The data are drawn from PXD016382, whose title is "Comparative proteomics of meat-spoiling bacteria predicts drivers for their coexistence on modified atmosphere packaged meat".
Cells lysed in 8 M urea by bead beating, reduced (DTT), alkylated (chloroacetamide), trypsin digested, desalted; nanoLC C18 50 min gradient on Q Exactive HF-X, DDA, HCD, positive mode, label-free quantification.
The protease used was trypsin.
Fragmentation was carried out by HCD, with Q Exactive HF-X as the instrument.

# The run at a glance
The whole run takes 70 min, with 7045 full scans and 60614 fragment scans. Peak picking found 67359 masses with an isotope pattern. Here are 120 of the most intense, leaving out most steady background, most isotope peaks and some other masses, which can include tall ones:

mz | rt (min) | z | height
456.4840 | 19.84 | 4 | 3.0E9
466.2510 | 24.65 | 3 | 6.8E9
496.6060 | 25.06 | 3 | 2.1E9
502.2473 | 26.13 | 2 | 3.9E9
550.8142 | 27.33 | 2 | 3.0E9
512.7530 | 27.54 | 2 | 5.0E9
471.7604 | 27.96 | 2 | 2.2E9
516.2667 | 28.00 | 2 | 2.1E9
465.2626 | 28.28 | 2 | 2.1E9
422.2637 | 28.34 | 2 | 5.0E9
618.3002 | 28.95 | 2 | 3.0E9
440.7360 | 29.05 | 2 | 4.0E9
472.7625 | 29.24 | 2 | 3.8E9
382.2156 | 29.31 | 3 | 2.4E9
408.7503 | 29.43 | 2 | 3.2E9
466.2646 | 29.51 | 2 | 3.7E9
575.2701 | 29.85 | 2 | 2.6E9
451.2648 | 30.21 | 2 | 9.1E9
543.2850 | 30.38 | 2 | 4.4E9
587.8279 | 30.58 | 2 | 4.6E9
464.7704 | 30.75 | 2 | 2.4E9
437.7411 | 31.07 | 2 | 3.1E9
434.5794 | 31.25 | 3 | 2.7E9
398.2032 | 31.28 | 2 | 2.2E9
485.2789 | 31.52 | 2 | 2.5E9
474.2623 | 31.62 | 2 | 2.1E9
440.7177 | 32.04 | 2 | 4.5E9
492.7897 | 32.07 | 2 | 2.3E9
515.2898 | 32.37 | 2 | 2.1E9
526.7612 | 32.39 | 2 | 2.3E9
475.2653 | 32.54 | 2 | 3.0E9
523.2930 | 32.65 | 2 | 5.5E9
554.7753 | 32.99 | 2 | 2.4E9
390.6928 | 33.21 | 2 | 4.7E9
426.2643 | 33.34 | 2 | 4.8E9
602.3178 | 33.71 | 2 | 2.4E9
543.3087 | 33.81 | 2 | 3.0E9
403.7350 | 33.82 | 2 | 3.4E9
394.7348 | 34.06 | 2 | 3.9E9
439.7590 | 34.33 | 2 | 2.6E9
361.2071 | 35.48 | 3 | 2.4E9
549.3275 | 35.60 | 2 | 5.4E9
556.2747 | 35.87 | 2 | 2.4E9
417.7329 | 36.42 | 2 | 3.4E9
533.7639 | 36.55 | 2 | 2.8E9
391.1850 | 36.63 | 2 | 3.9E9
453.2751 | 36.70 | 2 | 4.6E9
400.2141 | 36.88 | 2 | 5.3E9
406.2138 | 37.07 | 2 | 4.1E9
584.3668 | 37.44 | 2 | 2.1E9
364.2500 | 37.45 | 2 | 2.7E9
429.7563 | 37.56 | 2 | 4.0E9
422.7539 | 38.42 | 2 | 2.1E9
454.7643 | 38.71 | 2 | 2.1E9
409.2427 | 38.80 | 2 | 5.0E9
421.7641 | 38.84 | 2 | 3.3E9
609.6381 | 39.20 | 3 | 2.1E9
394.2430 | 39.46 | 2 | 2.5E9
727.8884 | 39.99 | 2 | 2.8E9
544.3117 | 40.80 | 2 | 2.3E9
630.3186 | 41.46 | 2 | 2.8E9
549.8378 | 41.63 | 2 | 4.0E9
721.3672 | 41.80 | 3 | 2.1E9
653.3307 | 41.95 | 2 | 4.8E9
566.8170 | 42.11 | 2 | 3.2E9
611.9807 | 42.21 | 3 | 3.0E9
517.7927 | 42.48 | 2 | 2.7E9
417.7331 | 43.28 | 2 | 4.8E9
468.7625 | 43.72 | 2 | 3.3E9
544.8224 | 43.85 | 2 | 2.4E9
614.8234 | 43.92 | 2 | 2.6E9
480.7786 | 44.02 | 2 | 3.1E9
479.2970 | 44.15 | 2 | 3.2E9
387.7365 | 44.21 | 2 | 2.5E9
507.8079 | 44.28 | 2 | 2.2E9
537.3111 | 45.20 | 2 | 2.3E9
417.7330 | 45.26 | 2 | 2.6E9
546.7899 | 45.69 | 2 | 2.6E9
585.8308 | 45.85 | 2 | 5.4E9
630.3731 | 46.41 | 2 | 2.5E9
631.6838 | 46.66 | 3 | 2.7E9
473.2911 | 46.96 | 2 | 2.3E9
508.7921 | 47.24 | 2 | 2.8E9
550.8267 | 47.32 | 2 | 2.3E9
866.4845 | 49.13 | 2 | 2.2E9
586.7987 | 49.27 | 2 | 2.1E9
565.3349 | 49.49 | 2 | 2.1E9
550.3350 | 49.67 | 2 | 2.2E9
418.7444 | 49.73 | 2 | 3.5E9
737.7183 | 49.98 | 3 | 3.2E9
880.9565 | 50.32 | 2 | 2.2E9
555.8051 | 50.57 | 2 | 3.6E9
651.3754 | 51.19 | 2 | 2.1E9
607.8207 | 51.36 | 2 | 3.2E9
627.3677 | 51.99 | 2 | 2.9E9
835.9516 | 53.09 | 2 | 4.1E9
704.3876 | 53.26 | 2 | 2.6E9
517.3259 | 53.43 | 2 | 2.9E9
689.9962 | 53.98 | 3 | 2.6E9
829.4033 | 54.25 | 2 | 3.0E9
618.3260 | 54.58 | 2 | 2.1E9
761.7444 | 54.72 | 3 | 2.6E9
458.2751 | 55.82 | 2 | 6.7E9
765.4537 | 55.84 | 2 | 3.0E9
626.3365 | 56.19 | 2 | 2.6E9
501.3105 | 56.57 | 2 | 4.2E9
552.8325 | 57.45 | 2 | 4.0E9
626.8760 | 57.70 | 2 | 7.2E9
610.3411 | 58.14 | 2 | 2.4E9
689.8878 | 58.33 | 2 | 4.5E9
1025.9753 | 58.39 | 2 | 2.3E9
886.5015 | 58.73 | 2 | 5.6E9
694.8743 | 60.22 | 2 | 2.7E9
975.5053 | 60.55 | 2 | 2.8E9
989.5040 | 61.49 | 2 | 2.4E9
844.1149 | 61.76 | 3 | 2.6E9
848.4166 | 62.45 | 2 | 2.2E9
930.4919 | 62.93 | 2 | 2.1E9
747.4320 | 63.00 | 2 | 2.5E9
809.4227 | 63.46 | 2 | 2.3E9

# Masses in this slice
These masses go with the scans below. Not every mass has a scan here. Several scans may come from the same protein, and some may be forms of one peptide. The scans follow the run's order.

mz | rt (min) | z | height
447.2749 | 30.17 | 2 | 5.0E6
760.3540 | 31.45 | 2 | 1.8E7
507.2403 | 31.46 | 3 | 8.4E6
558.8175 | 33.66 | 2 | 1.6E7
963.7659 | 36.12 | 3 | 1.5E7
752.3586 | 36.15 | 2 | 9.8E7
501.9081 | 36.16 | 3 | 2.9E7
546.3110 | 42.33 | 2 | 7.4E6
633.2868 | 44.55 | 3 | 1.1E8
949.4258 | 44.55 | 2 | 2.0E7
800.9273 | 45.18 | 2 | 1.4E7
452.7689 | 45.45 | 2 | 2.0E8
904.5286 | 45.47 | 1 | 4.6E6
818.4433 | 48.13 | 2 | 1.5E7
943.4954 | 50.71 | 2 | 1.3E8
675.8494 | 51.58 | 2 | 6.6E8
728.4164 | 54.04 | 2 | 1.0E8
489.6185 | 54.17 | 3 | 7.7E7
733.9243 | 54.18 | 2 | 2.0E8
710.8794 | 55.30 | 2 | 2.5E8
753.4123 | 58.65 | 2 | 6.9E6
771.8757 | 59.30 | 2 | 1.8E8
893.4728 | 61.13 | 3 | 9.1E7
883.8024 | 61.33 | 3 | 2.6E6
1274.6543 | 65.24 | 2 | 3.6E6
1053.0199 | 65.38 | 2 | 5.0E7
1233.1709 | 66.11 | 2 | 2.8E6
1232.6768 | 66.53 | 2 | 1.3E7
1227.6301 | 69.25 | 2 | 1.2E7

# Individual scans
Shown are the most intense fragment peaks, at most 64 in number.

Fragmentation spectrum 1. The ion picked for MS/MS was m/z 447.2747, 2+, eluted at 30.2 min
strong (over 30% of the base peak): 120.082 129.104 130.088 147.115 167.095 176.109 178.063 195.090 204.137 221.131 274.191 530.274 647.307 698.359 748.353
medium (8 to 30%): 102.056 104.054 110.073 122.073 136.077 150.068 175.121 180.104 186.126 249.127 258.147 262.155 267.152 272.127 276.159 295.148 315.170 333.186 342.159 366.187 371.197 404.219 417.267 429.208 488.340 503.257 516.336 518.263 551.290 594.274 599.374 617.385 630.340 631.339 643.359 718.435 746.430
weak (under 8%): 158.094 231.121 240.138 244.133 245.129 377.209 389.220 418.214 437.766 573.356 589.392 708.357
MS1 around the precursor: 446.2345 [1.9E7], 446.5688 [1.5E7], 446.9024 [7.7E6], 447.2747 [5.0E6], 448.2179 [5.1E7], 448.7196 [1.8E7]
Peak identities: y1 +K 147.115; y2 +E 276.159; y3 +T 377.209; b3 +RFI 417.267; b4 +V 516.336; b5 +T 617.385; b6 +E 746.430; y1-H2O 129.104; y1-NH3 130.088; y2-H2O 258.147; b5-H2O 599.374; a4 488.340; a5 589.392; a6 718.435; precursor-H2O++ 437.766; E immonium 102.056; F immonium 120.082
Putative peptide: RFIVTEK picked at isotope +1 (0.95)

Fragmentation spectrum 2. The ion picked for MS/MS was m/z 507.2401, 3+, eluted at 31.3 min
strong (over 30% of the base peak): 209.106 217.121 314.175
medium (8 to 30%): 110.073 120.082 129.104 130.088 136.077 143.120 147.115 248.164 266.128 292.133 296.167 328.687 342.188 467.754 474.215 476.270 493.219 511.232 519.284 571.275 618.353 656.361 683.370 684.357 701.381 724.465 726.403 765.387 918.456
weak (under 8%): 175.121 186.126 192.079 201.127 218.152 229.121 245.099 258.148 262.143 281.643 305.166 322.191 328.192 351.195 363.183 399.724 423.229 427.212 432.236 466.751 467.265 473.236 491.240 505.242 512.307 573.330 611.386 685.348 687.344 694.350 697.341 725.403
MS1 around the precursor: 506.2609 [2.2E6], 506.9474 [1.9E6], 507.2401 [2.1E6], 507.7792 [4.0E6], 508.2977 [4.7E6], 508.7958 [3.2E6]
Peak identities: y1 +K 147.115; y3 +FE 423.229; y6 +AEA 694.350; y7 +A 765.387; y9++ +PM[Oxidation] 505.242; b2 +HA 209.106; b5 +SNT 511.232; y1-H2O 129.104; y1-NH3 130.088; y2-H2O 258.148; b5-H2O 493.219; H immonium 110.073; F immonium 120.082
Putative peptide: HASNTPM[Oxidation]AAEAFEK (0.90)

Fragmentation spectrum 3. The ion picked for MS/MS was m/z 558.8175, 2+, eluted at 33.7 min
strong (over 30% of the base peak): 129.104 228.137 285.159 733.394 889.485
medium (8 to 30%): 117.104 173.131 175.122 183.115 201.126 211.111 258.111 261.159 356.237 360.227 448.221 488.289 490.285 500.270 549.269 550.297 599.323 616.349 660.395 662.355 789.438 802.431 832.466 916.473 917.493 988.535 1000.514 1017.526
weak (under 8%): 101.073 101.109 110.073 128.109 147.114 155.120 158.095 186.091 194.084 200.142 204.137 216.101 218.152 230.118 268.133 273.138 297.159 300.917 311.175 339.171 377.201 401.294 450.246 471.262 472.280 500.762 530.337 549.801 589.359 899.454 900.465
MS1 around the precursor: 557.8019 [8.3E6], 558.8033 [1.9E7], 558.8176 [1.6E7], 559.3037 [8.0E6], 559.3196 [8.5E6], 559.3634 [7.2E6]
Peak identities: y1 +R 175.122; y4 +GSE 448.221; y5 +T 549.269; y6 +L 662.355; y7 +A 733.394; y8 +V 832.466; y9 +G 889.485; b2 +VQ 228.137; b3 +G 285.159; y1-NH3 158.095; y10-NH3 1000.514; y10-H2O++ 500.270; y10-NH3++ 500.762; b2-NH3 211.111; b3-NH3 268.133; a2 200.142; precursor-H2O++ 549.801; precursor-NH3++ 550.297; internal QG 186.091; Q immonium 101.073
Putative peptide: VQGVALTGSER (0.90) / KAQEAVLAMR (0.05)

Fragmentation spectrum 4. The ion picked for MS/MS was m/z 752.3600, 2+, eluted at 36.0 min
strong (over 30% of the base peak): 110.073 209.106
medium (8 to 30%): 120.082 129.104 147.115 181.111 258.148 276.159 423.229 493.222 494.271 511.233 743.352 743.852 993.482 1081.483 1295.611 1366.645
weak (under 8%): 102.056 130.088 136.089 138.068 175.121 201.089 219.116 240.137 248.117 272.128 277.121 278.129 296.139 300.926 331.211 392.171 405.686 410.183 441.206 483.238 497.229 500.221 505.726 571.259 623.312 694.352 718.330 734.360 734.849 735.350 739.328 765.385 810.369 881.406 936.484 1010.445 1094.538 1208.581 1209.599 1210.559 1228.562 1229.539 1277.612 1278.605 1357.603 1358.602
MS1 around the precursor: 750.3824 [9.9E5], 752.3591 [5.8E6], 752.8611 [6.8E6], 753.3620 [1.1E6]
Compared with scan 2, this peptide measures about 15.99 Da lighter. Shared peaks include that scan's b2, b5, y1, y3, y6 and y7.
Peak identities: y1 +K 147.115; y2 +E 276.159; y3 +F 423.229; y4 +A 494.271; y5 +E 623.312; y6 +A 694.352; y7 +A 765.385; y9 +PM 993.482; y10 +T 1094.538; y11 +N 1208.581; y12 +S 1295.611; y13 +A 1366.645; b2 +HA 209.106; b3 +S 296.139; b4 +N 410.183; b5 +T 511.233; b7 +PM 739.328; b8 +A 810.369; b8++ 405.686; b9 +A 881.406; b9++ 441.206; b10 +E 1010.445; b10++ 505.726; b11 +A 1081.483; b12 +F 1228.562; b13 +E 1357.603; y1-H2O 129.104; y1-NH3 130.088; y2-H2O 258.148; y12-H2O 1277.612; b3-H2O 278.129; b4-H2O 392.171; b5-H2O 493.222; a2 181.111; a5 483.238; precursor-H2O++ 743.352; precursor-NH3++ 743.852; internal AE 201.089; internal AF 219.116; internal AAE 272.128; internal FE 277.121; internal PMAAE 500.221; internal PMAAEA 571.259; E immonium 102.056; H immonium 110.073; F immonium 120.082; y12-H2O 13C 1278.605; b13 13C 1358.602
Putative peptide: HASNTPMAAEAFEK (0.99)

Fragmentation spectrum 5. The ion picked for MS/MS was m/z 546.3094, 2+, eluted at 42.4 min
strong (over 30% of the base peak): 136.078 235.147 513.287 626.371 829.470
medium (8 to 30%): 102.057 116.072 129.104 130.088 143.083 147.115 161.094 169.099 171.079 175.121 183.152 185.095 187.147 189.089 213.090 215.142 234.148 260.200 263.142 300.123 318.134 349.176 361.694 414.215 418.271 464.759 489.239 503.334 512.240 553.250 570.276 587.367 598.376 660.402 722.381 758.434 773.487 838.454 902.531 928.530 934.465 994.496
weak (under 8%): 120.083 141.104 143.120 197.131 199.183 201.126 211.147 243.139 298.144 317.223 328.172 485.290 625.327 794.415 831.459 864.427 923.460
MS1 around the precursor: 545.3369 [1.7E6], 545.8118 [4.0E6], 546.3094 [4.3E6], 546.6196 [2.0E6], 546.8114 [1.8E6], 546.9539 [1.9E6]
Peak identities: y1 +K 147.115; y2 +L 260.200; y5 +PMV 587.367; y7 +GN 758.434; y8 +A 829.470; b2 +YV 263.142; y1-H2O 129.104; y1-NH3 130.088; a2 235.147; internal PMV 328.172; Y immonium 136.078
Putative peptide: YVAGNPMVLK (0.99)

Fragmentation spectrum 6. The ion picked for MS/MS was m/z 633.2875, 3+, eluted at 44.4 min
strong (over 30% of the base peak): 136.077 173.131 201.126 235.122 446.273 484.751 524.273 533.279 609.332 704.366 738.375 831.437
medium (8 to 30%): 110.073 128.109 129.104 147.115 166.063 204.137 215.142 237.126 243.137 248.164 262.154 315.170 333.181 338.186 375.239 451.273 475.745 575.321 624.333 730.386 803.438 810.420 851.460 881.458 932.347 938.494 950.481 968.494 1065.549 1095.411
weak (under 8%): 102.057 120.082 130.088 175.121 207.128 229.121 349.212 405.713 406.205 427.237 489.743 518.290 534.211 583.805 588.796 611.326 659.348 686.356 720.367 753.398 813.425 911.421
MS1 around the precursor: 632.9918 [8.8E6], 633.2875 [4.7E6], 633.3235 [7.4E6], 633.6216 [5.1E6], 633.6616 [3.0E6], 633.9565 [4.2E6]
Peak identities: y1 +R 175.121; y2 +S 262.154; y3 +L 375.239; y4 +A 446.273; y5 +E 575.321; y6 +E 704.366; y7 +V 803.438; b8 932.347; b9 +Y 1095.411; y6-H2O 686.356; a2 237.126; E immonium 102.057; H immonium 110.073; Y immonium 136.077
Putative peptide: TYDNHDDAYVEEALSR (0.99)

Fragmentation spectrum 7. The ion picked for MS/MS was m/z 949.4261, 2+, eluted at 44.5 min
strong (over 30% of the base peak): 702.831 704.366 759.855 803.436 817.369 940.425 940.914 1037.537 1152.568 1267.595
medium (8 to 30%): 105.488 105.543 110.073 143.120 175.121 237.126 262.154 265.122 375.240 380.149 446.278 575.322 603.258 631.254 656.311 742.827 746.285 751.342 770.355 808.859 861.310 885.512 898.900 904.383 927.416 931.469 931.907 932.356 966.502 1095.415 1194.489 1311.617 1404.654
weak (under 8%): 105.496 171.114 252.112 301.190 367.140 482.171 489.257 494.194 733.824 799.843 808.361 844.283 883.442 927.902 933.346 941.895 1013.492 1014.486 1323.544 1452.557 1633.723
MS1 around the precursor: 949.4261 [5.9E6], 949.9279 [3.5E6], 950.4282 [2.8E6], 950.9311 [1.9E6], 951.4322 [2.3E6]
The same neutral mass as scan 6, in a different charge state and at about the same time. The peaks in common include scan 6's b9, y1, y2, y3, y4, y5, y6 and y7.
Peak identities: y1 +R 175.121; y2 +S 262.154; y3 +L 375.240; y4 +A 446.278; y5 +E 575.322; y6 +E 704.366; y7 +V 803.436; y8 +Y 966.502; y9 +A 1037.537; y10 +D 1152.568; y11 +D 1267.595; y12 +H 1404.654; y12++ 702.831; y13++ +N 759.855; y14 +D 1633.723; y14++ 817.369; y15++ +Y 898.900; b2 +TY 265.122; b3 +D 380.149; b4 +N 494.194; b5 +H 631.254; b6 +D 746.285; b7 +D 861.310; b8 +A 932.356; b9 +Y 1095.415; b10 +V 1194.489; y13-NH3++ 751.342; y14-H2O++ 808.361; y14-NH3++ 808.859; b7-NH3 844.283; a2 237.126; a5 603.258; precursor-H2O++ 940.425; precursor-NH3++ 940.914; internal NH 252.112; internal DNH 367.140; internal DNHD 482.171; H immonium 110.073
Putative peptide: TYDNHDDAYVEEALSR (0.99)

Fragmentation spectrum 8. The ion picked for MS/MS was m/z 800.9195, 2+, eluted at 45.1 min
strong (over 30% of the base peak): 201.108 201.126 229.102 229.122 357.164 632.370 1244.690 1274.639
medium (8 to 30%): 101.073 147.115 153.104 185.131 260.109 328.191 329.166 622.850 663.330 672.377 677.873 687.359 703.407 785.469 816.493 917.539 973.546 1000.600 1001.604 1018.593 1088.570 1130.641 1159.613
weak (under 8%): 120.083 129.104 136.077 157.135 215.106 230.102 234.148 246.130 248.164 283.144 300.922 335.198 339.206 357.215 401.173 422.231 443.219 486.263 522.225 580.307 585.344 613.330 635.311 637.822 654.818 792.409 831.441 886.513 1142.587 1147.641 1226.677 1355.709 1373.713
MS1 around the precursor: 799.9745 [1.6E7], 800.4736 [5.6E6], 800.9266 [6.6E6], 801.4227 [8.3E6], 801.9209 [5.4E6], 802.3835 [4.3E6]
Peak identities: y1 +K 147.115; y2 +S 234.148; y3 +T 335.198; y4 +S 422.231; y6 +PL 632.370; y7 +A 703.407; y8 +L 816.493; y9 +T 917.539; y10 +T 1018.593; y11 +E 1147.641; y12 +P 1244.690; y12++ 622.850; b2 +PM 229.102; b3 +Q 357.164; y1-H2O 129.104; y12-H2O 1226.677; y13-H2O++ 677.873; a2 201.108; a3 329.166; precursor-NH3++ 792.409; internal LA-CO 157.135; internal LA 185.131; internal LS 201.126; internal MQ 260.109; internal PLSTS 486.263; internal PETTLA 613.330; Q immonium 101.073
Putative peptide: PMQPETTLAPLSTSK (0.90)

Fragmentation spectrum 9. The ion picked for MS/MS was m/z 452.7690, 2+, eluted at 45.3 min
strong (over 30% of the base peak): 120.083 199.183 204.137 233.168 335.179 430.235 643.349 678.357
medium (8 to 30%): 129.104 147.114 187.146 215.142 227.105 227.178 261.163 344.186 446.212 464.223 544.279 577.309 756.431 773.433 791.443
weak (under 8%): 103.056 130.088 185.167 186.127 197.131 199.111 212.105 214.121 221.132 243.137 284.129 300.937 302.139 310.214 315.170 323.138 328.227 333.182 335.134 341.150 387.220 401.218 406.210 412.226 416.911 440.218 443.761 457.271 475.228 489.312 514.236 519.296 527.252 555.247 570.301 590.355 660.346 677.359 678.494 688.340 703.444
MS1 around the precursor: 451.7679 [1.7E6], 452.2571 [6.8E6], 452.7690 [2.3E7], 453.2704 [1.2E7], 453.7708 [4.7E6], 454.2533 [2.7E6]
Peak identities: y1 +K 147.114; y2 +G 204.137; y3 +M 335.179; y4 +E 464.223; y5 +I 577.309; y6 +T 678.357; y7 +L 791.443; b2 +IL 227.178; b3 +T 328.227; y1-H2O 129.104; y1-NH3 130.088; y2-H2O 186.127; y4-H2O 446.212; y6-H2O 660.346; y7-H2O 773.433; y7-H2O++ 387.220; b3-H2O 310.214; a2 199.183; precursor-H2O++ 443.761; internal LT-CO 187.146; internal LT-H2O 197.131; internal LT 215.142; internal IE 243.137; internal TIE 344.186; internal LTIE 457.271; internal TIEM 475.228
Putative peptide: ILTIEMGK (0.99)

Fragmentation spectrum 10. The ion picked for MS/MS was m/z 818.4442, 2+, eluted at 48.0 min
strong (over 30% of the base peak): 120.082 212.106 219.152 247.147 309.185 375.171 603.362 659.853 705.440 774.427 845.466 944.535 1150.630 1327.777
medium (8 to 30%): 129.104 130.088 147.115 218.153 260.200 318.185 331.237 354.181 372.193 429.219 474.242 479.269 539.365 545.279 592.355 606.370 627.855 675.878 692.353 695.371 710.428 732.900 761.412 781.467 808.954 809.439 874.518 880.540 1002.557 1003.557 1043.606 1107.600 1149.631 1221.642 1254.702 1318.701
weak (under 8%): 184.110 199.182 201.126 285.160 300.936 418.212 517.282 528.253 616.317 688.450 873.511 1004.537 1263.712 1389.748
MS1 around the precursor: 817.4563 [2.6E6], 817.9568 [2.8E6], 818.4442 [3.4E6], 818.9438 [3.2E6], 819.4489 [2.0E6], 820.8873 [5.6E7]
Peak identities: y1 +K 147.115; y2 +L 260.200; y5 +PM[Oxidation]V 603.362; y7 +GN 774.427; y8 +A 845.466; y9 +V 944.535; y10 +Y 1107.600; y11 +N 1221.642; y12 +P 1318.701; y12++ 659.853; y13 +A 1389.748; y13++ 695.371; b2 +VF 247.147; b3 +A 318.185; b6 +PNY 692.353; y1-H2O 129.104; y1-NH3 130.088; y5-CH4SO 539.365; y7-CH4SO 710.428; y8-CH4SO 781.467; y9-CH4SO 880.540; y10-CH4SO 1043.606; y12-CH4SO 1254.702; y12-CH4SO++ 627.855; a2 219.152; precursor-H2O++ 809.439; internal PN-CO 184.110; internal PN 212.106; internal PNY 375.171; internal PNYV 474.242; internal PNYVA 545.279; F immonium 120.082
Putative peptide: VFAPNYVAGNPM[Oxidation]VLK (0.99)
Further peaks fit a co-eluting peptide: IGNSLFEADKVELAK (2+, m/z 817.46): y2 218.153; b3 285.160; y3 331.237; b4 372.193; y8 873.511; y9 1002.557; y10 1149.631

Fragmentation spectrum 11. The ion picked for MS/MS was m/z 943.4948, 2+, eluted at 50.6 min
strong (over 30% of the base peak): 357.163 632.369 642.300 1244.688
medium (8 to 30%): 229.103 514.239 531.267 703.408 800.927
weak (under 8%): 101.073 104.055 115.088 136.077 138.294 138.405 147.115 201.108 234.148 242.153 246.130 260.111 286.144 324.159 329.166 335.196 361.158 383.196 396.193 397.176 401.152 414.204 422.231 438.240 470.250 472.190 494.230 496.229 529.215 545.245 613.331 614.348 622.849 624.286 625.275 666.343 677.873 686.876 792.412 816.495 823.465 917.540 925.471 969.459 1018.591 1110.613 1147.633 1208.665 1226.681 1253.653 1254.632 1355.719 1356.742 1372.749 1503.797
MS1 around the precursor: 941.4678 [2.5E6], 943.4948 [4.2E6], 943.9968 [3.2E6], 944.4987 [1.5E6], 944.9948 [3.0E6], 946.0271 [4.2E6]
Against scan 8, the neutral mass is about 285.15 Da heavier. Shared peaks include scan 8's y6, y7, y8, y9, y10, y11, y12 and y12++. Shifted by that mass: scan 8's b3 to 642.300 (b6 here).
Peak identities: y1 +K 147.115; y2 +S 234.148; y3 +T 335.196; y4 +S 422.231; y6 +PL 632.369; y7 +A 703.408; y8 +L 816.495; y9 +T 917.540; y10 +T 1018.591; y11 +E 1147.633; y12 +P 1244.688; y12++ 622.849; y13 +Q 1372.749; y13++ 686.876; y14 +M 1503.797; y15++ +P 800.927; b3 +LGD 286.144; b4 +P 383.196; b5 +M 514.239; b6 +Q 642.300; b12 1254.632; y12-H2O 1226.681; y13-NH3 1355.719; y13-H2O++ 677.873; y15-NH3++ 792.412; b5-H2O 496.229; b6-H2O 624.286; b6-NH3 625.275; internal PM-CO 201.108; internal PM 229.103; internal MQ 260.111; internal PMQ 357.163; internal GDPM 401.152; internal DPMQ 472.190; internal PETTLA 613.331; Q immonium 101.073; M immonium 104.055
Putative peptide: LGDPMQPETTLAPLSTSK (0.99)

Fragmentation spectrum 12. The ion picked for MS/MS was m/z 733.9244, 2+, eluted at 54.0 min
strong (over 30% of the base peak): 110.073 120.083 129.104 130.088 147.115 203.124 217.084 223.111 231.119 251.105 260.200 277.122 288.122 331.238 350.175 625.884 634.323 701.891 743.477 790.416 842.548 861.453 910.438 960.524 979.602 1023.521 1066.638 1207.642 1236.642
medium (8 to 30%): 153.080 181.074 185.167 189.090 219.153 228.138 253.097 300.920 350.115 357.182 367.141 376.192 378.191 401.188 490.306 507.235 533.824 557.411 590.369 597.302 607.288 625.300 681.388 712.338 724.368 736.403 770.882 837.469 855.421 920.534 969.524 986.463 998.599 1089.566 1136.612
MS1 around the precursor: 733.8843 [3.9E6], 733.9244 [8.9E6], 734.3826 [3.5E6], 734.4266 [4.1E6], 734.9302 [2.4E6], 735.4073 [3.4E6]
Peak identities: y1 +K 147.115; y2 +L 260.200; y3 +A 331.238; y5 +LI 557.411; y7 +AD 743.477; y8 +V 842.548; y9 +H 979.602; y9++ 490.306; y10 +S 1066.638; y10++ 533.824; y11++ +L 590.369; y12++ +A 625.884; b2 +SE 217.084; b3 +A 288.122; b6 +LSH 625.300; b7 +V 724.368; b9 +AD 910.438; b10 +L 1023.521; b11 +I 1136.612; b12 +A 1207.642; y1-H2O 129.104; y1-NH3 130.088; b6-H2O 607.288; a2 189.090; H immonium 110.073
Putative peptide: SEALSHVADLIALK (0.99)
Further peaks fit a co-eluting peptide: VMFEVAGVSEATAR (2+, m/z 733.88): b2 231.119; b3 378.191; b4 507.235; y6 634.323; y8 790.416; y9 861.453; y10 960.524; y11 1089.566; y12 1236.642

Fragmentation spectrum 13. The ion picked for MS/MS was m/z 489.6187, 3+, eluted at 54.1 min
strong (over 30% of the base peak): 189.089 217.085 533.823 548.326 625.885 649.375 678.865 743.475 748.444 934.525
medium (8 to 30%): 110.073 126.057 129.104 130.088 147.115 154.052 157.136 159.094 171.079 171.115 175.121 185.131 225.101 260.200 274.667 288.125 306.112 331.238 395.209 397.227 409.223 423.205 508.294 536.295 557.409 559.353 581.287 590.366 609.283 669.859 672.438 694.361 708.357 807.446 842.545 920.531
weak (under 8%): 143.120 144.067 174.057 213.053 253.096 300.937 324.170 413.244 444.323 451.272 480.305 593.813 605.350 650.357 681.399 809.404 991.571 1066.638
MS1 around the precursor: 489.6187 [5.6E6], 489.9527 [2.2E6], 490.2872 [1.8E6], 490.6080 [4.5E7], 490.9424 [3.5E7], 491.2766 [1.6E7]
The same neutral mass as scan 12, in a different charge state and at about the same time. Recurring here: that scan's y3, y5, y7, y8, y10, y10++, y11++ and y12++.
Peak identities: y1 +K 147.115; y2 +L 260.200; y3 +A 331.238; y4 +I 444.323; y5 +L 557.409; y6 +D 672.438; y7 +A 743.475; y8 +V 842.545; y10 +SH 1066.638; y10++ 533.823; y11++ +L 590.366; y12++ +A 625.885; b2 +SE 217.085; b3 +A 288.125; y1-H2O 129.104; y1-NH3 130.088; y13-H2O++ 681.399; a2 189.089; internal SHV 324.170; internal SHVA 395.209; internal ALSH 409.223; internal ADLI 413.244; internal HVAD 423.205; H immonium 110.073
Putative peptide: SEALSHVADLIALK (0.99)
Further peaks fit a co-eluting peptide: IGLDHWVTPYLR (3+, m/z 490.61): b2 171.115; y1 175.121; y3 451.272; y4 548.326; y5 649.375; y6 748.444; y7 934.525

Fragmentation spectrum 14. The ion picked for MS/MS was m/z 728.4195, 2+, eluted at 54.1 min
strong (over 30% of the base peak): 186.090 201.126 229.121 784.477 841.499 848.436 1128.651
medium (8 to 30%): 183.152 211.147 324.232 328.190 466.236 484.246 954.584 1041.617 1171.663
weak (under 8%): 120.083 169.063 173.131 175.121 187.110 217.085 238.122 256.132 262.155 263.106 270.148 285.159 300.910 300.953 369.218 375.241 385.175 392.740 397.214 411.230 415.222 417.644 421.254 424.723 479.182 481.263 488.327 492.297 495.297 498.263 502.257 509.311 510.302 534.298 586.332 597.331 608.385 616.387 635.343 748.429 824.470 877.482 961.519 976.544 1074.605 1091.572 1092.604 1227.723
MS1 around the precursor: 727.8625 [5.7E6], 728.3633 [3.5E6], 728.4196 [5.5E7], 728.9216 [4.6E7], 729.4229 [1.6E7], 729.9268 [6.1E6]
Peak identities: y1 +R 175.121; y2 +S 262.155; y3 +I 375.241; y4 +I 488.327; y5 +Q 616.387; y7 +PA 784.477; y7++ 392.740; y8 +G 841.499; y8++ 421.254; y9 +I 954.584; y10 +S 1041.617; y11 +S 1128.651; y12 +V 1227.723; b2 +DI 229.121; b3 +V 328.190; b4 +S 415.222; b5 +S 502.257; y8-NH3 824.470; b4-H2O 397.214; b5-H2O 484.246; b6-H2O 597.331; a2 201.126; internal VS 187.110
Putative peptide: DIVSSIGPAQIISR (0.99)

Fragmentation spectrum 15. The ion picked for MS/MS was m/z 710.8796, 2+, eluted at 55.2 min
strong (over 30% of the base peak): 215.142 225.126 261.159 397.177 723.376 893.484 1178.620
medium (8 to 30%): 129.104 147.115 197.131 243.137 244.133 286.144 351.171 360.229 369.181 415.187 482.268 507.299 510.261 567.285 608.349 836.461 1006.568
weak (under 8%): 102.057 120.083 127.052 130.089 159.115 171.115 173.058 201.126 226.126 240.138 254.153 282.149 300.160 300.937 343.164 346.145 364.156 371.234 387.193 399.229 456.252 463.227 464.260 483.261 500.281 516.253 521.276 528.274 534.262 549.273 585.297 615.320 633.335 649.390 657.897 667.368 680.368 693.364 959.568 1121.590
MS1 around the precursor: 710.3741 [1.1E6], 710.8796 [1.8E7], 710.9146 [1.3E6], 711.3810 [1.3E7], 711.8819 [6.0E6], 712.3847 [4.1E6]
Peak identities: y1 +K 147.115; y2 +N 261.159; y3 +V 360.229; y4 +F 507.299; y5 +T 608.349; y6 +D 723.376; y7 +I 836.461; y8 +G 893.484; y9 +L 1006.568; y10 +D 1121.590; y11 +G 1178.620; b2 +EL 243.137; b3 +G 300.160; b4 +D 415.187; b5 +L 528.274; b6 +G 585.297; y1-H2O 129.104; y1-NH3 130.089; y2-NH3 244.133; b2-H2O 225.126; b3-H2O 282.149; b4-H2O 397.177; b5-H2O 510.261; b6-H2O 567.285; b7-H2O 680.368; a1 102.057; a2 215.142; a4 387.193; a5 500.281; internal LG 171.115; internal GD 173.058; internal LGD 286.144; internal GDLG 343.164; internal DTF-H2O 346.145; internal DTF 364.156; internal LGDL 399.229; internal DTFV 463.227; F immonium 120.083
Putative peptide: ELGDLGIDTFVNK (0.99)

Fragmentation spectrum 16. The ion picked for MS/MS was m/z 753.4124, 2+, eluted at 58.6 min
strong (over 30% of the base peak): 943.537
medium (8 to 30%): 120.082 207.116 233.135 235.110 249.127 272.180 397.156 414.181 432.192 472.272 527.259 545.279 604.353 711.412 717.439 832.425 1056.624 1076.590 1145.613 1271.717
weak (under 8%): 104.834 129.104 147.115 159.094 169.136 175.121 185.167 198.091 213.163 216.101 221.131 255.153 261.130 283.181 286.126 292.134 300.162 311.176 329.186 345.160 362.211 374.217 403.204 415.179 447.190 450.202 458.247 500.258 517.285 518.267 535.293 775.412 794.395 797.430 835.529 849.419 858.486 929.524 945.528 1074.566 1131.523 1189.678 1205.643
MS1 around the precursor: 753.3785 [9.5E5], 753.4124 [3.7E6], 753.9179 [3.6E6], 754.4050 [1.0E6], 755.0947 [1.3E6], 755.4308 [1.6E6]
Peak identities: y1 +K 147.115; y6 604.353; y7 +L 717.439; y9 +PE 943.537; y9++ 472.272; y10 +L 1056.624; y13 +GGT 1271.717; b2 +SF 235.110; b3 +G 292.134; b5 +GT 450.202; y1-H2O 129.104; b5-H2O 432.192; b6-H2O 545.279; a2 207.116; internal GGT-H2O 198.091; internal GGT 216.101; internal GGTL 329.186; internal PFGGV 458.247; F immonium 120.082
Putative peptide: SFGGTLPELPFGGVK (0.99)

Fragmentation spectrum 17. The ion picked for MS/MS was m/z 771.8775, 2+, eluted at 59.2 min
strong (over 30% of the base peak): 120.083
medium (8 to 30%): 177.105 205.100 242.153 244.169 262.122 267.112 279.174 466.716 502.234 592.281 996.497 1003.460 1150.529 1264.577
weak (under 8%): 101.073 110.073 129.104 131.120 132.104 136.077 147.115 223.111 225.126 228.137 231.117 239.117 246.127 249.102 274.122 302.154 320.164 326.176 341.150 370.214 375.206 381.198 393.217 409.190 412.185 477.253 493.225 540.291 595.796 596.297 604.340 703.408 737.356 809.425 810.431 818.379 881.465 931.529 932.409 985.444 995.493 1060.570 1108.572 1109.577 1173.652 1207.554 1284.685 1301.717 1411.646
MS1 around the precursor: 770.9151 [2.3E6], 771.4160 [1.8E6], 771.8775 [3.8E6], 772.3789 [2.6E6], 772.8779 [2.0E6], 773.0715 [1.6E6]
Peak identities: y1 +I 132.104; y2 +F 279.174; y4 +GG 393.217; y5 +F 540.291; b2 +HE 267.112; b4 +PI 477.253; b5 +D 592.281; b7 +PE 818.379; b8++ +N 466.716; b9 +A 1003.460; b9++ 502.234; b10 +F 1150.529; b11 +G 1207.554; b12 +G 1264.577; b13 +F 1411.646; y4-H2O 375.206; b2-H2O 249.102; b9-H2O 985.444; b9-H2O++ 493.225; a2 239.117; internal FG-CO 177.105; internal FG 205.100; internal FGG 262.122; internal PID 326.176; internal PEN 341.150; internal FGGF 409.190; H immonium 110.073; F immonium 120.083
Putative peptide: HEPIDPENAFGGFI (0.99)
Further peaks fit a co-eluting peptide: LQQLEDIVSQLEK (2+, m/z 771.93): y1 147.115; b2 242.153; b3 370.214; y5 604.340; y6 703.408; y9 1060.570; y10 1173.652; y11 1301.717

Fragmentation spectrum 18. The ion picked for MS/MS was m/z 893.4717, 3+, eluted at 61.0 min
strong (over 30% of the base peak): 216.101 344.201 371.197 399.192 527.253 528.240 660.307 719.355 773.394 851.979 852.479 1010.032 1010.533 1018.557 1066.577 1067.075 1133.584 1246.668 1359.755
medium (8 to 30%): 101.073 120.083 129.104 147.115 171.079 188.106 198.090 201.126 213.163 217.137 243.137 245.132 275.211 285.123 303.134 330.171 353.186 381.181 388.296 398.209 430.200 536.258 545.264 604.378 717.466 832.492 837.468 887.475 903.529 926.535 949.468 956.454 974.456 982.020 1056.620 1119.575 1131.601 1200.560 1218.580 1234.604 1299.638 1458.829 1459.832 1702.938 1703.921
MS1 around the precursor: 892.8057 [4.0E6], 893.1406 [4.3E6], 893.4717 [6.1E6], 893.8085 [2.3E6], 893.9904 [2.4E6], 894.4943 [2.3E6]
Peak identities: y1 +K 147.115; y2 +K 275.211; y3 +I 388.296; y5 +SE 604.378; y6 +L 717.466; y7 +D 832.492; y8 +A 903.529; y9 +D 1018.557; y10 +D 1133.584; y11 +L 1246.668; y12 +I 1359.755; y13 +V 1458.829; y15 +PF 1702.938; y15++ 851.979; y19++ 1010.032; y20++ +L 1066.577; b2 +QS 216.101; b3 +S 303.134; b5 +LE 545.264; b10 974.456; b12 +PF 1218.580; y1-H2O 129.104; b2-H2O 198.090; b3-H2O 285.123; b4-H2O 398.209; b4-NH3 399.192; b5-H2O 527.253; b5-NH3 528.240; b10-H2O 956.454; b12-H2O 1200.560; b13-H2O 1299.638; a1 101.073; a2 188.106; internal SL 201.126; internal VI 213.163; internal PF-CO 217.137; internal LE 243.137; internal PF 245.132; internal SLE 330.171; internal PFV 344.201; F immonium 120.083; y15++ 13C 852.479; y19++ 13C 1010.533; y20++ 13C 1067.075; y13 13C 1459.832
Putative peptide: QSSLELGGSDPFVILDDADLSEIKK picked at isotope +2 (0.99)

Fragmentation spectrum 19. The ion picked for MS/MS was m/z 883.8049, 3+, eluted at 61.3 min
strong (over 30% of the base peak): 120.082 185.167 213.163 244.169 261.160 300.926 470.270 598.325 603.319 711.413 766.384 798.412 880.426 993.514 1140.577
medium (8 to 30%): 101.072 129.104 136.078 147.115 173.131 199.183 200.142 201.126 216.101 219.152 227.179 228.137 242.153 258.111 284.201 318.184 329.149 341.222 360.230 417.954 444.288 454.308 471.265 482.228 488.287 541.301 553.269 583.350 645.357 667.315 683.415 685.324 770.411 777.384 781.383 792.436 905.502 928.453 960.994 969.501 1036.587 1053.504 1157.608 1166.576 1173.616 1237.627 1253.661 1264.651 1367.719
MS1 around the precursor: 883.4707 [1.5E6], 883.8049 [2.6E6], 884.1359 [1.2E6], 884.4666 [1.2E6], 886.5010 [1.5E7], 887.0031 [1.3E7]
Peak identities: y1 +K 147.115; y2 +N 261.160; y3 +V 360.230; y4 +Q 488.287; y5 +D 603.319; y6 +Y 766.384; y7 +N 880.426; y8 +I 993.514; y9 +F 1140.577; y10 +L 1253.661; y11 +N 1367.719; y17++ 969.501; b2 +IV 213.163; b3 +Q 341.222; b4 +E 470.270; b5 +A 541.301; b6 +G 598.325; b7 +L 711.413; y1-H2O 129.104; y4-NH3 471.265; y17-NH3++ 960.994; b9-H2O 905.502; b13-NH3 1264.651; a2 185.167; a7 683.415; internal SL-CO 173.131; internal VQ-CO 200.142; internal SL 201.126; internal TN 216.101; internal VQ 228.137; internal AGL 242.153; internal QE 258.111; internal QEA 329.149; Q immonium 101.072; F immonium 120.082; Y immonium 136.078
Putative peptide: IVQEAGLPDGSLTNLFINYDQVNK picked at isotope +1 (0.99)

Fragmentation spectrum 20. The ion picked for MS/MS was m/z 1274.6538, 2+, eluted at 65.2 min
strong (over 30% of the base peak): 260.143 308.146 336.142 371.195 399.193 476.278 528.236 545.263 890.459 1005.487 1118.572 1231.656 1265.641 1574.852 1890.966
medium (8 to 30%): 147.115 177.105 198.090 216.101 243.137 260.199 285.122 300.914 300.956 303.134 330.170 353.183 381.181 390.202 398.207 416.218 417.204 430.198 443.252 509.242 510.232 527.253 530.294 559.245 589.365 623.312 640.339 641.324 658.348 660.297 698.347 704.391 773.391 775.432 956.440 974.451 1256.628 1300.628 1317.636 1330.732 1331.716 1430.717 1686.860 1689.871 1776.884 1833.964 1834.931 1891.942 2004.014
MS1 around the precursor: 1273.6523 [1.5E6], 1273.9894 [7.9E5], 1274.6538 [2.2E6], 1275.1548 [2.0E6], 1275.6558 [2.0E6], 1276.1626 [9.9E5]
Peak identities: y1 +K 147.115; y2 +I 260.199; y4 +SE 476.278; y5 +L 589.365; y6 +D 704.391; y7 +A 775.432; y8 +D 890.459; y9 +D 1005.487; y10 +L 1118.572; y11 +I 1231.656; y12 +V 1330.732; y14 +PF 1574.852; y15 +D 1689.871; y18 +GGS 1890.966; b2 +QS 216.101; b3 +S 303.134; b4 +L 416.218; b5 +E 545.263; b6 +L 658.348; b10 974.451; b13 +PFV 1317.636; b2-H2O 198.090; b3-H2O 285.122; b4-H2O 398.207; b4-NH3 399.193; b5-H2O 527.253; b5-NH3 528.236; b6-H2O 640.339; b6-NH3 641.324; b7-NH3 698.347; b10-H2O 956.440; b13-NH3 1300.628; precursor-H2O++ 1265.641; internal LE 243.137; internal SLE 330.170; internal SSLE 417.204; internal SLEL 443.252
Putative peptide: QSSLELGGSDPFVILDDADLSEIK (0.99)

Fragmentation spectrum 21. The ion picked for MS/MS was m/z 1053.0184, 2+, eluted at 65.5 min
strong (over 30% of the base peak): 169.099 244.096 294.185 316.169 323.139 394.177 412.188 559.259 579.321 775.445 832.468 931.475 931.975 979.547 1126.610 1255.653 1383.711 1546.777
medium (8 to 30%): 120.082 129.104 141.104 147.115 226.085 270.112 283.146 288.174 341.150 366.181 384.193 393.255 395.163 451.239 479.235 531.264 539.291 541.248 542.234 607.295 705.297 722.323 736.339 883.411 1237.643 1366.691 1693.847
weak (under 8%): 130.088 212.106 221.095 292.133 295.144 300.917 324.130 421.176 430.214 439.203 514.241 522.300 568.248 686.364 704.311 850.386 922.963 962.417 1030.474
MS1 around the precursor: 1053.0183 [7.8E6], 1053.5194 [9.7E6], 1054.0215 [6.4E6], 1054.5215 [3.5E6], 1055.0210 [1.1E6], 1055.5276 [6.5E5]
Peak identities: y1 +K 147.115; y2 +F 294.185; y3 +V 393.255; y4 +E 522.300; y5 +G 579.321; y7 +PV 775.445; y8 +G 832.468; y10 +FF 1126.610; y11 +E 1255.653; y12 +Q 1383.711; y13 +Y 1546.777; y14 +F 1693.847; y16++ +PA 931.475; b2 +EN 244.096; b3 +P 341.150; b4 +A 412.188; b5 +F 559.259; b6 +Y 722.323; b7 +Q 850.386; y1-H2O 129.104; y1-NH3 130.088; y11-H2O 1237.643; y12-NH3 1366.691; y16-NH3++ 922.963; b2-H2O 226.085; b3-H2O 323.139; b4-H2O 394.177; b4-NH3 395.163; b5-H2O 541.248; b5-NH3 542.234; b6-H2O 704.311; b6-NH3 705.297; a4 384.193; a5 531.264; internal PA-CO 141.104; internal PA 169.099; internal NP 212.106; internal NPA 283.146; internal YQ 292.133; internal PAF 316.169; internal YQE 421.176; internal NPAF 430.214; internal FYQ 439.203; internal PAFY 479.235; internal FYQE 568.248; internal PAFYQ 607.295; internal PAFYQE 736.339; F immonium 120.082; y16++ 13C 931.975
Putative peptide: ENPAFYQEFFGPVGEVFK (0.99)

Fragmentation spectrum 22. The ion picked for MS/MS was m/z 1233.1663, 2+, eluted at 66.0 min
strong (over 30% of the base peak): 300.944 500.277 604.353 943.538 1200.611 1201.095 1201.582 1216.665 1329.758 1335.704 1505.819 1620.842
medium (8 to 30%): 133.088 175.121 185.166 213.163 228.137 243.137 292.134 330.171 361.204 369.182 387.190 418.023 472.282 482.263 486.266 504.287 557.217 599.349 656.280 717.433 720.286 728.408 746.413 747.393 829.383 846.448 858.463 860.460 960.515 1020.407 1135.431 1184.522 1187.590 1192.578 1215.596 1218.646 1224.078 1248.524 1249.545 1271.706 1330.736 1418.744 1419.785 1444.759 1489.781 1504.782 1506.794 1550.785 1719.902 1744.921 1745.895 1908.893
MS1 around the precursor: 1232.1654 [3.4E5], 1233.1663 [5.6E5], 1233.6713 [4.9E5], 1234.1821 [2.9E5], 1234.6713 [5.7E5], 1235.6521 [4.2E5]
Compared with scan 16, the neutral mass is about 959.51 Da heavier. The peaks in common include that scan's y6, y7, y9 and y13.
Peak identities: y6 604.353; y7 +L 717.433; y9 +PE 943.538; y13 1271.706; y15 +SF 1505.819; y16 +N[Deamidated] 1620.842; y17 +V 1719.902; y17++ 860.460; b2 +IE 243.137; b5 +TGV 500.277; b6 +V 599.349; b7 +F 746.413; b9 +VN[Deamidated] 960.515; b5-H2O 482.263; b7-H2O 728.408; b15-H2O 1504.782; a5 472.282; internal SFG 292.134; internal ETGV 387.190
Putative peptide: IETGVVFVN[Deamidated]SFGGTLPELPFGGVK (0.90)

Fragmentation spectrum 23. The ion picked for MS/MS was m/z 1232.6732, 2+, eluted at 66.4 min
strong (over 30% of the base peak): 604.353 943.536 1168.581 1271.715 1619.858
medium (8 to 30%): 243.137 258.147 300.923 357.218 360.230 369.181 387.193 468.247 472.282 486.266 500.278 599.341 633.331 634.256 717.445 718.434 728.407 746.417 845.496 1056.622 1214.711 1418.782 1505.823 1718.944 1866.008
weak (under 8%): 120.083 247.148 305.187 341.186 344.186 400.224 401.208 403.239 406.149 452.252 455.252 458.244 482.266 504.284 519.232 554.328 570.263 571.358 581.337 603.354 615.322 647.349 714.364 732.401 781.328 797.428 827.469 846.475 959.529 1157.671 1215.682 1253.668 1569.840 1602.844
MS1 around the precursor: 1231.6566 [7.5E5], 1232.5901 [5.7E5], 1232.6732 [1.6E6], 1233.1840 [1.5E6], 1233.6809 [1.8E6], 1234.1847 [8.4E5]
Relative to scan 22, the neutral mass is about 0.99 Da lighter. Recurring here: scan 22's b2, b5, b7, y6, y7, y9, y13 and y15. Moved by the same mass: that scan's b9 to 959.529, y16 to 1619.858, y17 to 1718.944.
Peak identities: y4 360.230; y6 +PF 604.353; y7 +L 717.445; y8 +E 846.475; y9 +P 943.536; y10 +L 1056.622; y11 +T 1157.671; y13 +GG 1271.715; y14 +F 1418.782; y15 +S 1505.823; y16 +N 1619.858; y17 +V 1718.944; y18 +F 1866.008; b2 +IE 243.137; b3 +T 344.186; b4 +G 401.208; b5 +V 500.278; b7 +VF 746.417; b9 +VN 959.529; y16-NH3 1602.844; b5-H2O 482.266; b6-H2O 581.337; b7-H2O 728.407; b8-H2O 827.469; a5 472.282; internal VF 247.148; internal TGV 258.147; internal TGVV 357.218; internal ETGV 387.193; internal GVVF 403.239; internal PFGGV 458.244; F immonium 120.083
Putative peptide: IETGVVFVNSFGGTLPELPFGGVK (0.99)

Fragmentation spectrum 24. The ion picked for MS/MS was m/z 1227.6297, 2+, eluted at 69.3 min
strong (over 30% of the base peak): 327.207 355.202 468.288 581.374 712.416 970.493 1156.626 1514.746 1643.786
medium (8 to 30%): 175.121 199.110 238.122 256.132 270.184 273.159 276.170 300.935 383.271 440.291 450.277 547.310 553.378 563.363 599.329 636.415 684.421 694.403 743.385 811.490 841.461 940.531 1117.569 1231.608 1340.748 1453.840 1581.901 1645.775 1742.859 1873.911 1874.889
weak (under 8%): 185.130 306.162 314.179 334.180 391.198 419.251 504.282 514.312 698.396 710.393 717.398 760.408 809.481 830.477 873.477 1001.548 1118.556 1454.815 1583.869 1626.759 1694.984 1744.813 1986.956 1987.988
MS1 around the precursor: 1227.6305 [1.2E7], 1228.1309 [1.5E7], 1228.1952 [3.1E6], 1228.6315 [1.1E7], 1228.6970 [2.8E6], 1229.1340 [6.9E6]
Peak identities: y1 +R 175.121; y2 +M 306.162; y3 +I 419.251; y4 +Q 547.310; y7 +PYY 970.493; y8 +F 1117.569; y9 +N 1231.608; y11 +PW 1514.746; y12 +E 1643.786; y13 +V 1742.859; y14 +M 1873.911; b2 +PT 199.110; b3 +G 256.132; b4 +V 355.202; b5 +L 468.288; b6 +L 581.374; b7 +M 712.416; b8 +V 811.490; b9 +E 940.531; y12-NH3 1626.759; b3-H2O 238.122; b5-H2O 450.277; b6-H2O 563.363; b7-H2O 694.403; a4 327.207; a5 440.291; a6 553.378; a7 684.421; internal GVL 270.184; internal GVLL 383.271
Putative peptide: PTGVLLMVEPWNFPYYQIMR (0.99)

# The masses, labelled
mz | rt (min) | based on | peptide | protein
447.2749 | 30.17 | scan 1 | RFIVTEK picked at isotope +1 | NAD-dependent succinate-semialdehyde dehydrogenase (A0A9Q3SYT6)
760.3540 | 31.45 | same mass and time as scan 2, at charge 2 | HASNTPM[Oxidation]AAEAFEK | NAD-dependent succinate-semialdehyde dehydrogenase (A0A9Q3SYT6)
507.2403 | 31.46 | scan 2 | HASNTPM[Oxidation]AAEAFEK | NAD-dependent succinate-semialdehyde dehydrogenase (A0A9Q3SYT6)
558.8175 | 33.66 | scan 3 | VQGVALTGSER | NAD-dependent succinate-semialdehyde dehydrogenase (A0A9Q3SYT6)
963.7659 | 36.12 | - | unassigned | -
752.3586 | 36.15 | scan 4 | HASNTPMAAEAFEK | NAD-dependent succinate-semialdehyde dehydrogenase (A0A9Q3SYT6)
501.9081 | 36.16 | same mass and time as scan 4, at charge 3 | HASNTPMAAEAFEK | NAD-dependent succinate-semialdehyde dehydrogenase (A0A9Q3SYT6)
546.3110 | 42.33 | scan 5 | YVAGNPMVLK | NAD-dependent succinate-semialdehyde dehydrogenase (A0A9Q3SYT6)
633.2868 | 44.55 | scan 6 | TYDNHDDAYVEEALSR | NAD-dependent succinate-semialdehyde dehydrogenase (A0A9Q3SYT6)
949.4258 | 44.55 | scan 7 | TYDNHDDAYVEEALSR | NAD-dependent succinate-semialdehyde dehydrogenase (A0A9Q3SYT6)
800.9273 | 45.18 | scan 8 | PMQPETTLAPLSTSK | NAD-dependent succinate-semialdehyde dehydrogenase (A0A9Q3SYT6)
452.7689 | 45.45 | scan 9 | ILTIEMGK | NAD-dependent succinate-semialdehyde dehydrogenase (A0A9Q3SYT6)
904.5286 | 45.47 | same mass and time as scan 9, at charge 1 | ILTIEMGK | NAD-dependent succinate-semialdehyde dehydrogenase (A0A9Q3SYT6)
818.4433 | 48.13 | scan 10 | VFAPNYVAGNPM[Oxidation]VLK | NAD-dependent succinate-semialdehyde dehydrogenase (A0A9Q3SYT6)
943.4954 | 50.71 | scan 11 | LGDPMQPETTLAPLSTSK | NAD-dependent succinate-semialdehyde dehydrogenase (A0A9Q3SYT6)
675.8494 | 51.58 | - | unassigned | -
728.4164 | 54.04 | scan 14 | DIVSSIGPAQIISR | NAD-dependent succinate-semialdehyde dehydrogenase (A0A9Q3SYT6)
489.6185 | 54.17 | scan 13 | SEALSHVADLIALK | NAD-dependent succinate-semialdehyde dehydrogenase (A0A9Q3SYT6)
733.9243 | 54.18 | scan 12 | SEALSHVADLIALK | NAD-dependent succinate-semialdehyde dehydrogenase (A0A9Q3SYT6)
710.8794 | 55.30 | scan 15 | ELGDLGIDTFVNK | NAD-dependent succinate-semialdehyde dehydrogenase (A0A9Q3SYT6)
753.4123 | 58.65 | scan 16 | SFGGTLPELPFGGVK | NAD-dependent succinate-semialdehyde dehydrogenase (A0A9Q3SYT6)
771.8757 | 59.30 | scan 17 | HEPIDPENAFGGFI | NAD-dependent succinate-semialdehyde dehydrogenase (A0A9Q3SYT6)
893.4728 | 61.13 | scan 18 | QSSLELGGSDPFVILDDADLSEIKK picked at isotope +2 | NAD-dependent succinate-semialdehyde dehydrogenase (A0A9Q3SYT6)
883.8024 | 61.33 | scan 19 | IVQEAGLPDGSLTNLFINYDQVNK picked at isotope +1 | NAD-dependent succinate-semialdehyde dehydrogenase (A0A9Q3SYT6)
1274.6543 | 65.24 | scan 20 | QSSLELGGSDPFVILDDADLSEIK | NAD-dependent succinate-semialdehyde dehydrogenase (A0A9Q3SYT6)
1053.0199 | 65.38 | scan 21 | ENPAFYQEFFGPVGEVFK | NAD-dependent succinate-semialdehyde dehydrogenase (A0A9Q3SYT6)
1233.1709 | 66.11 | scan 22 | IETGVVFVN[Deamidated]SFGGTLPELPFGGVK | NAD-dependent succinate-semialdehyde dehydrogenase (A0A9Q3SYT6)
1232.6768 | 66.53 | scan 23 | IETGVVFVNSFGGTLPELPFGGVK | NAD-dependent succinate-semialdehyde dehydrogenase (A0A9Q3SYT6)
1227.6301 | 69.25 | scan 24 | PTGVLLMVEPWNFPYYQIMR | NAD-dependent succinate-semialdehyde dehydrogenase (A0A9Q3SYT6)

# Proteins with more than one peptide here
- Scans 1, 2, 3, 4, 5, 6, 7, 8, 9, 10, 11, 12, 13, 14, 15, 16, 17, 18, 19, 20, 21, 22, 23 and 24: 20 peptides of NAD-dependent succinate-semialdehyde dehydrogenase (C122C_0523, A0A9Q3SYT6). These scans cover residues 16-31, 48-61, 68-75, 106-192, 199-209, 224-248, 267-273, 291-308, 352-369, 406-429, 436-448 and 455-468 of its 468 residues.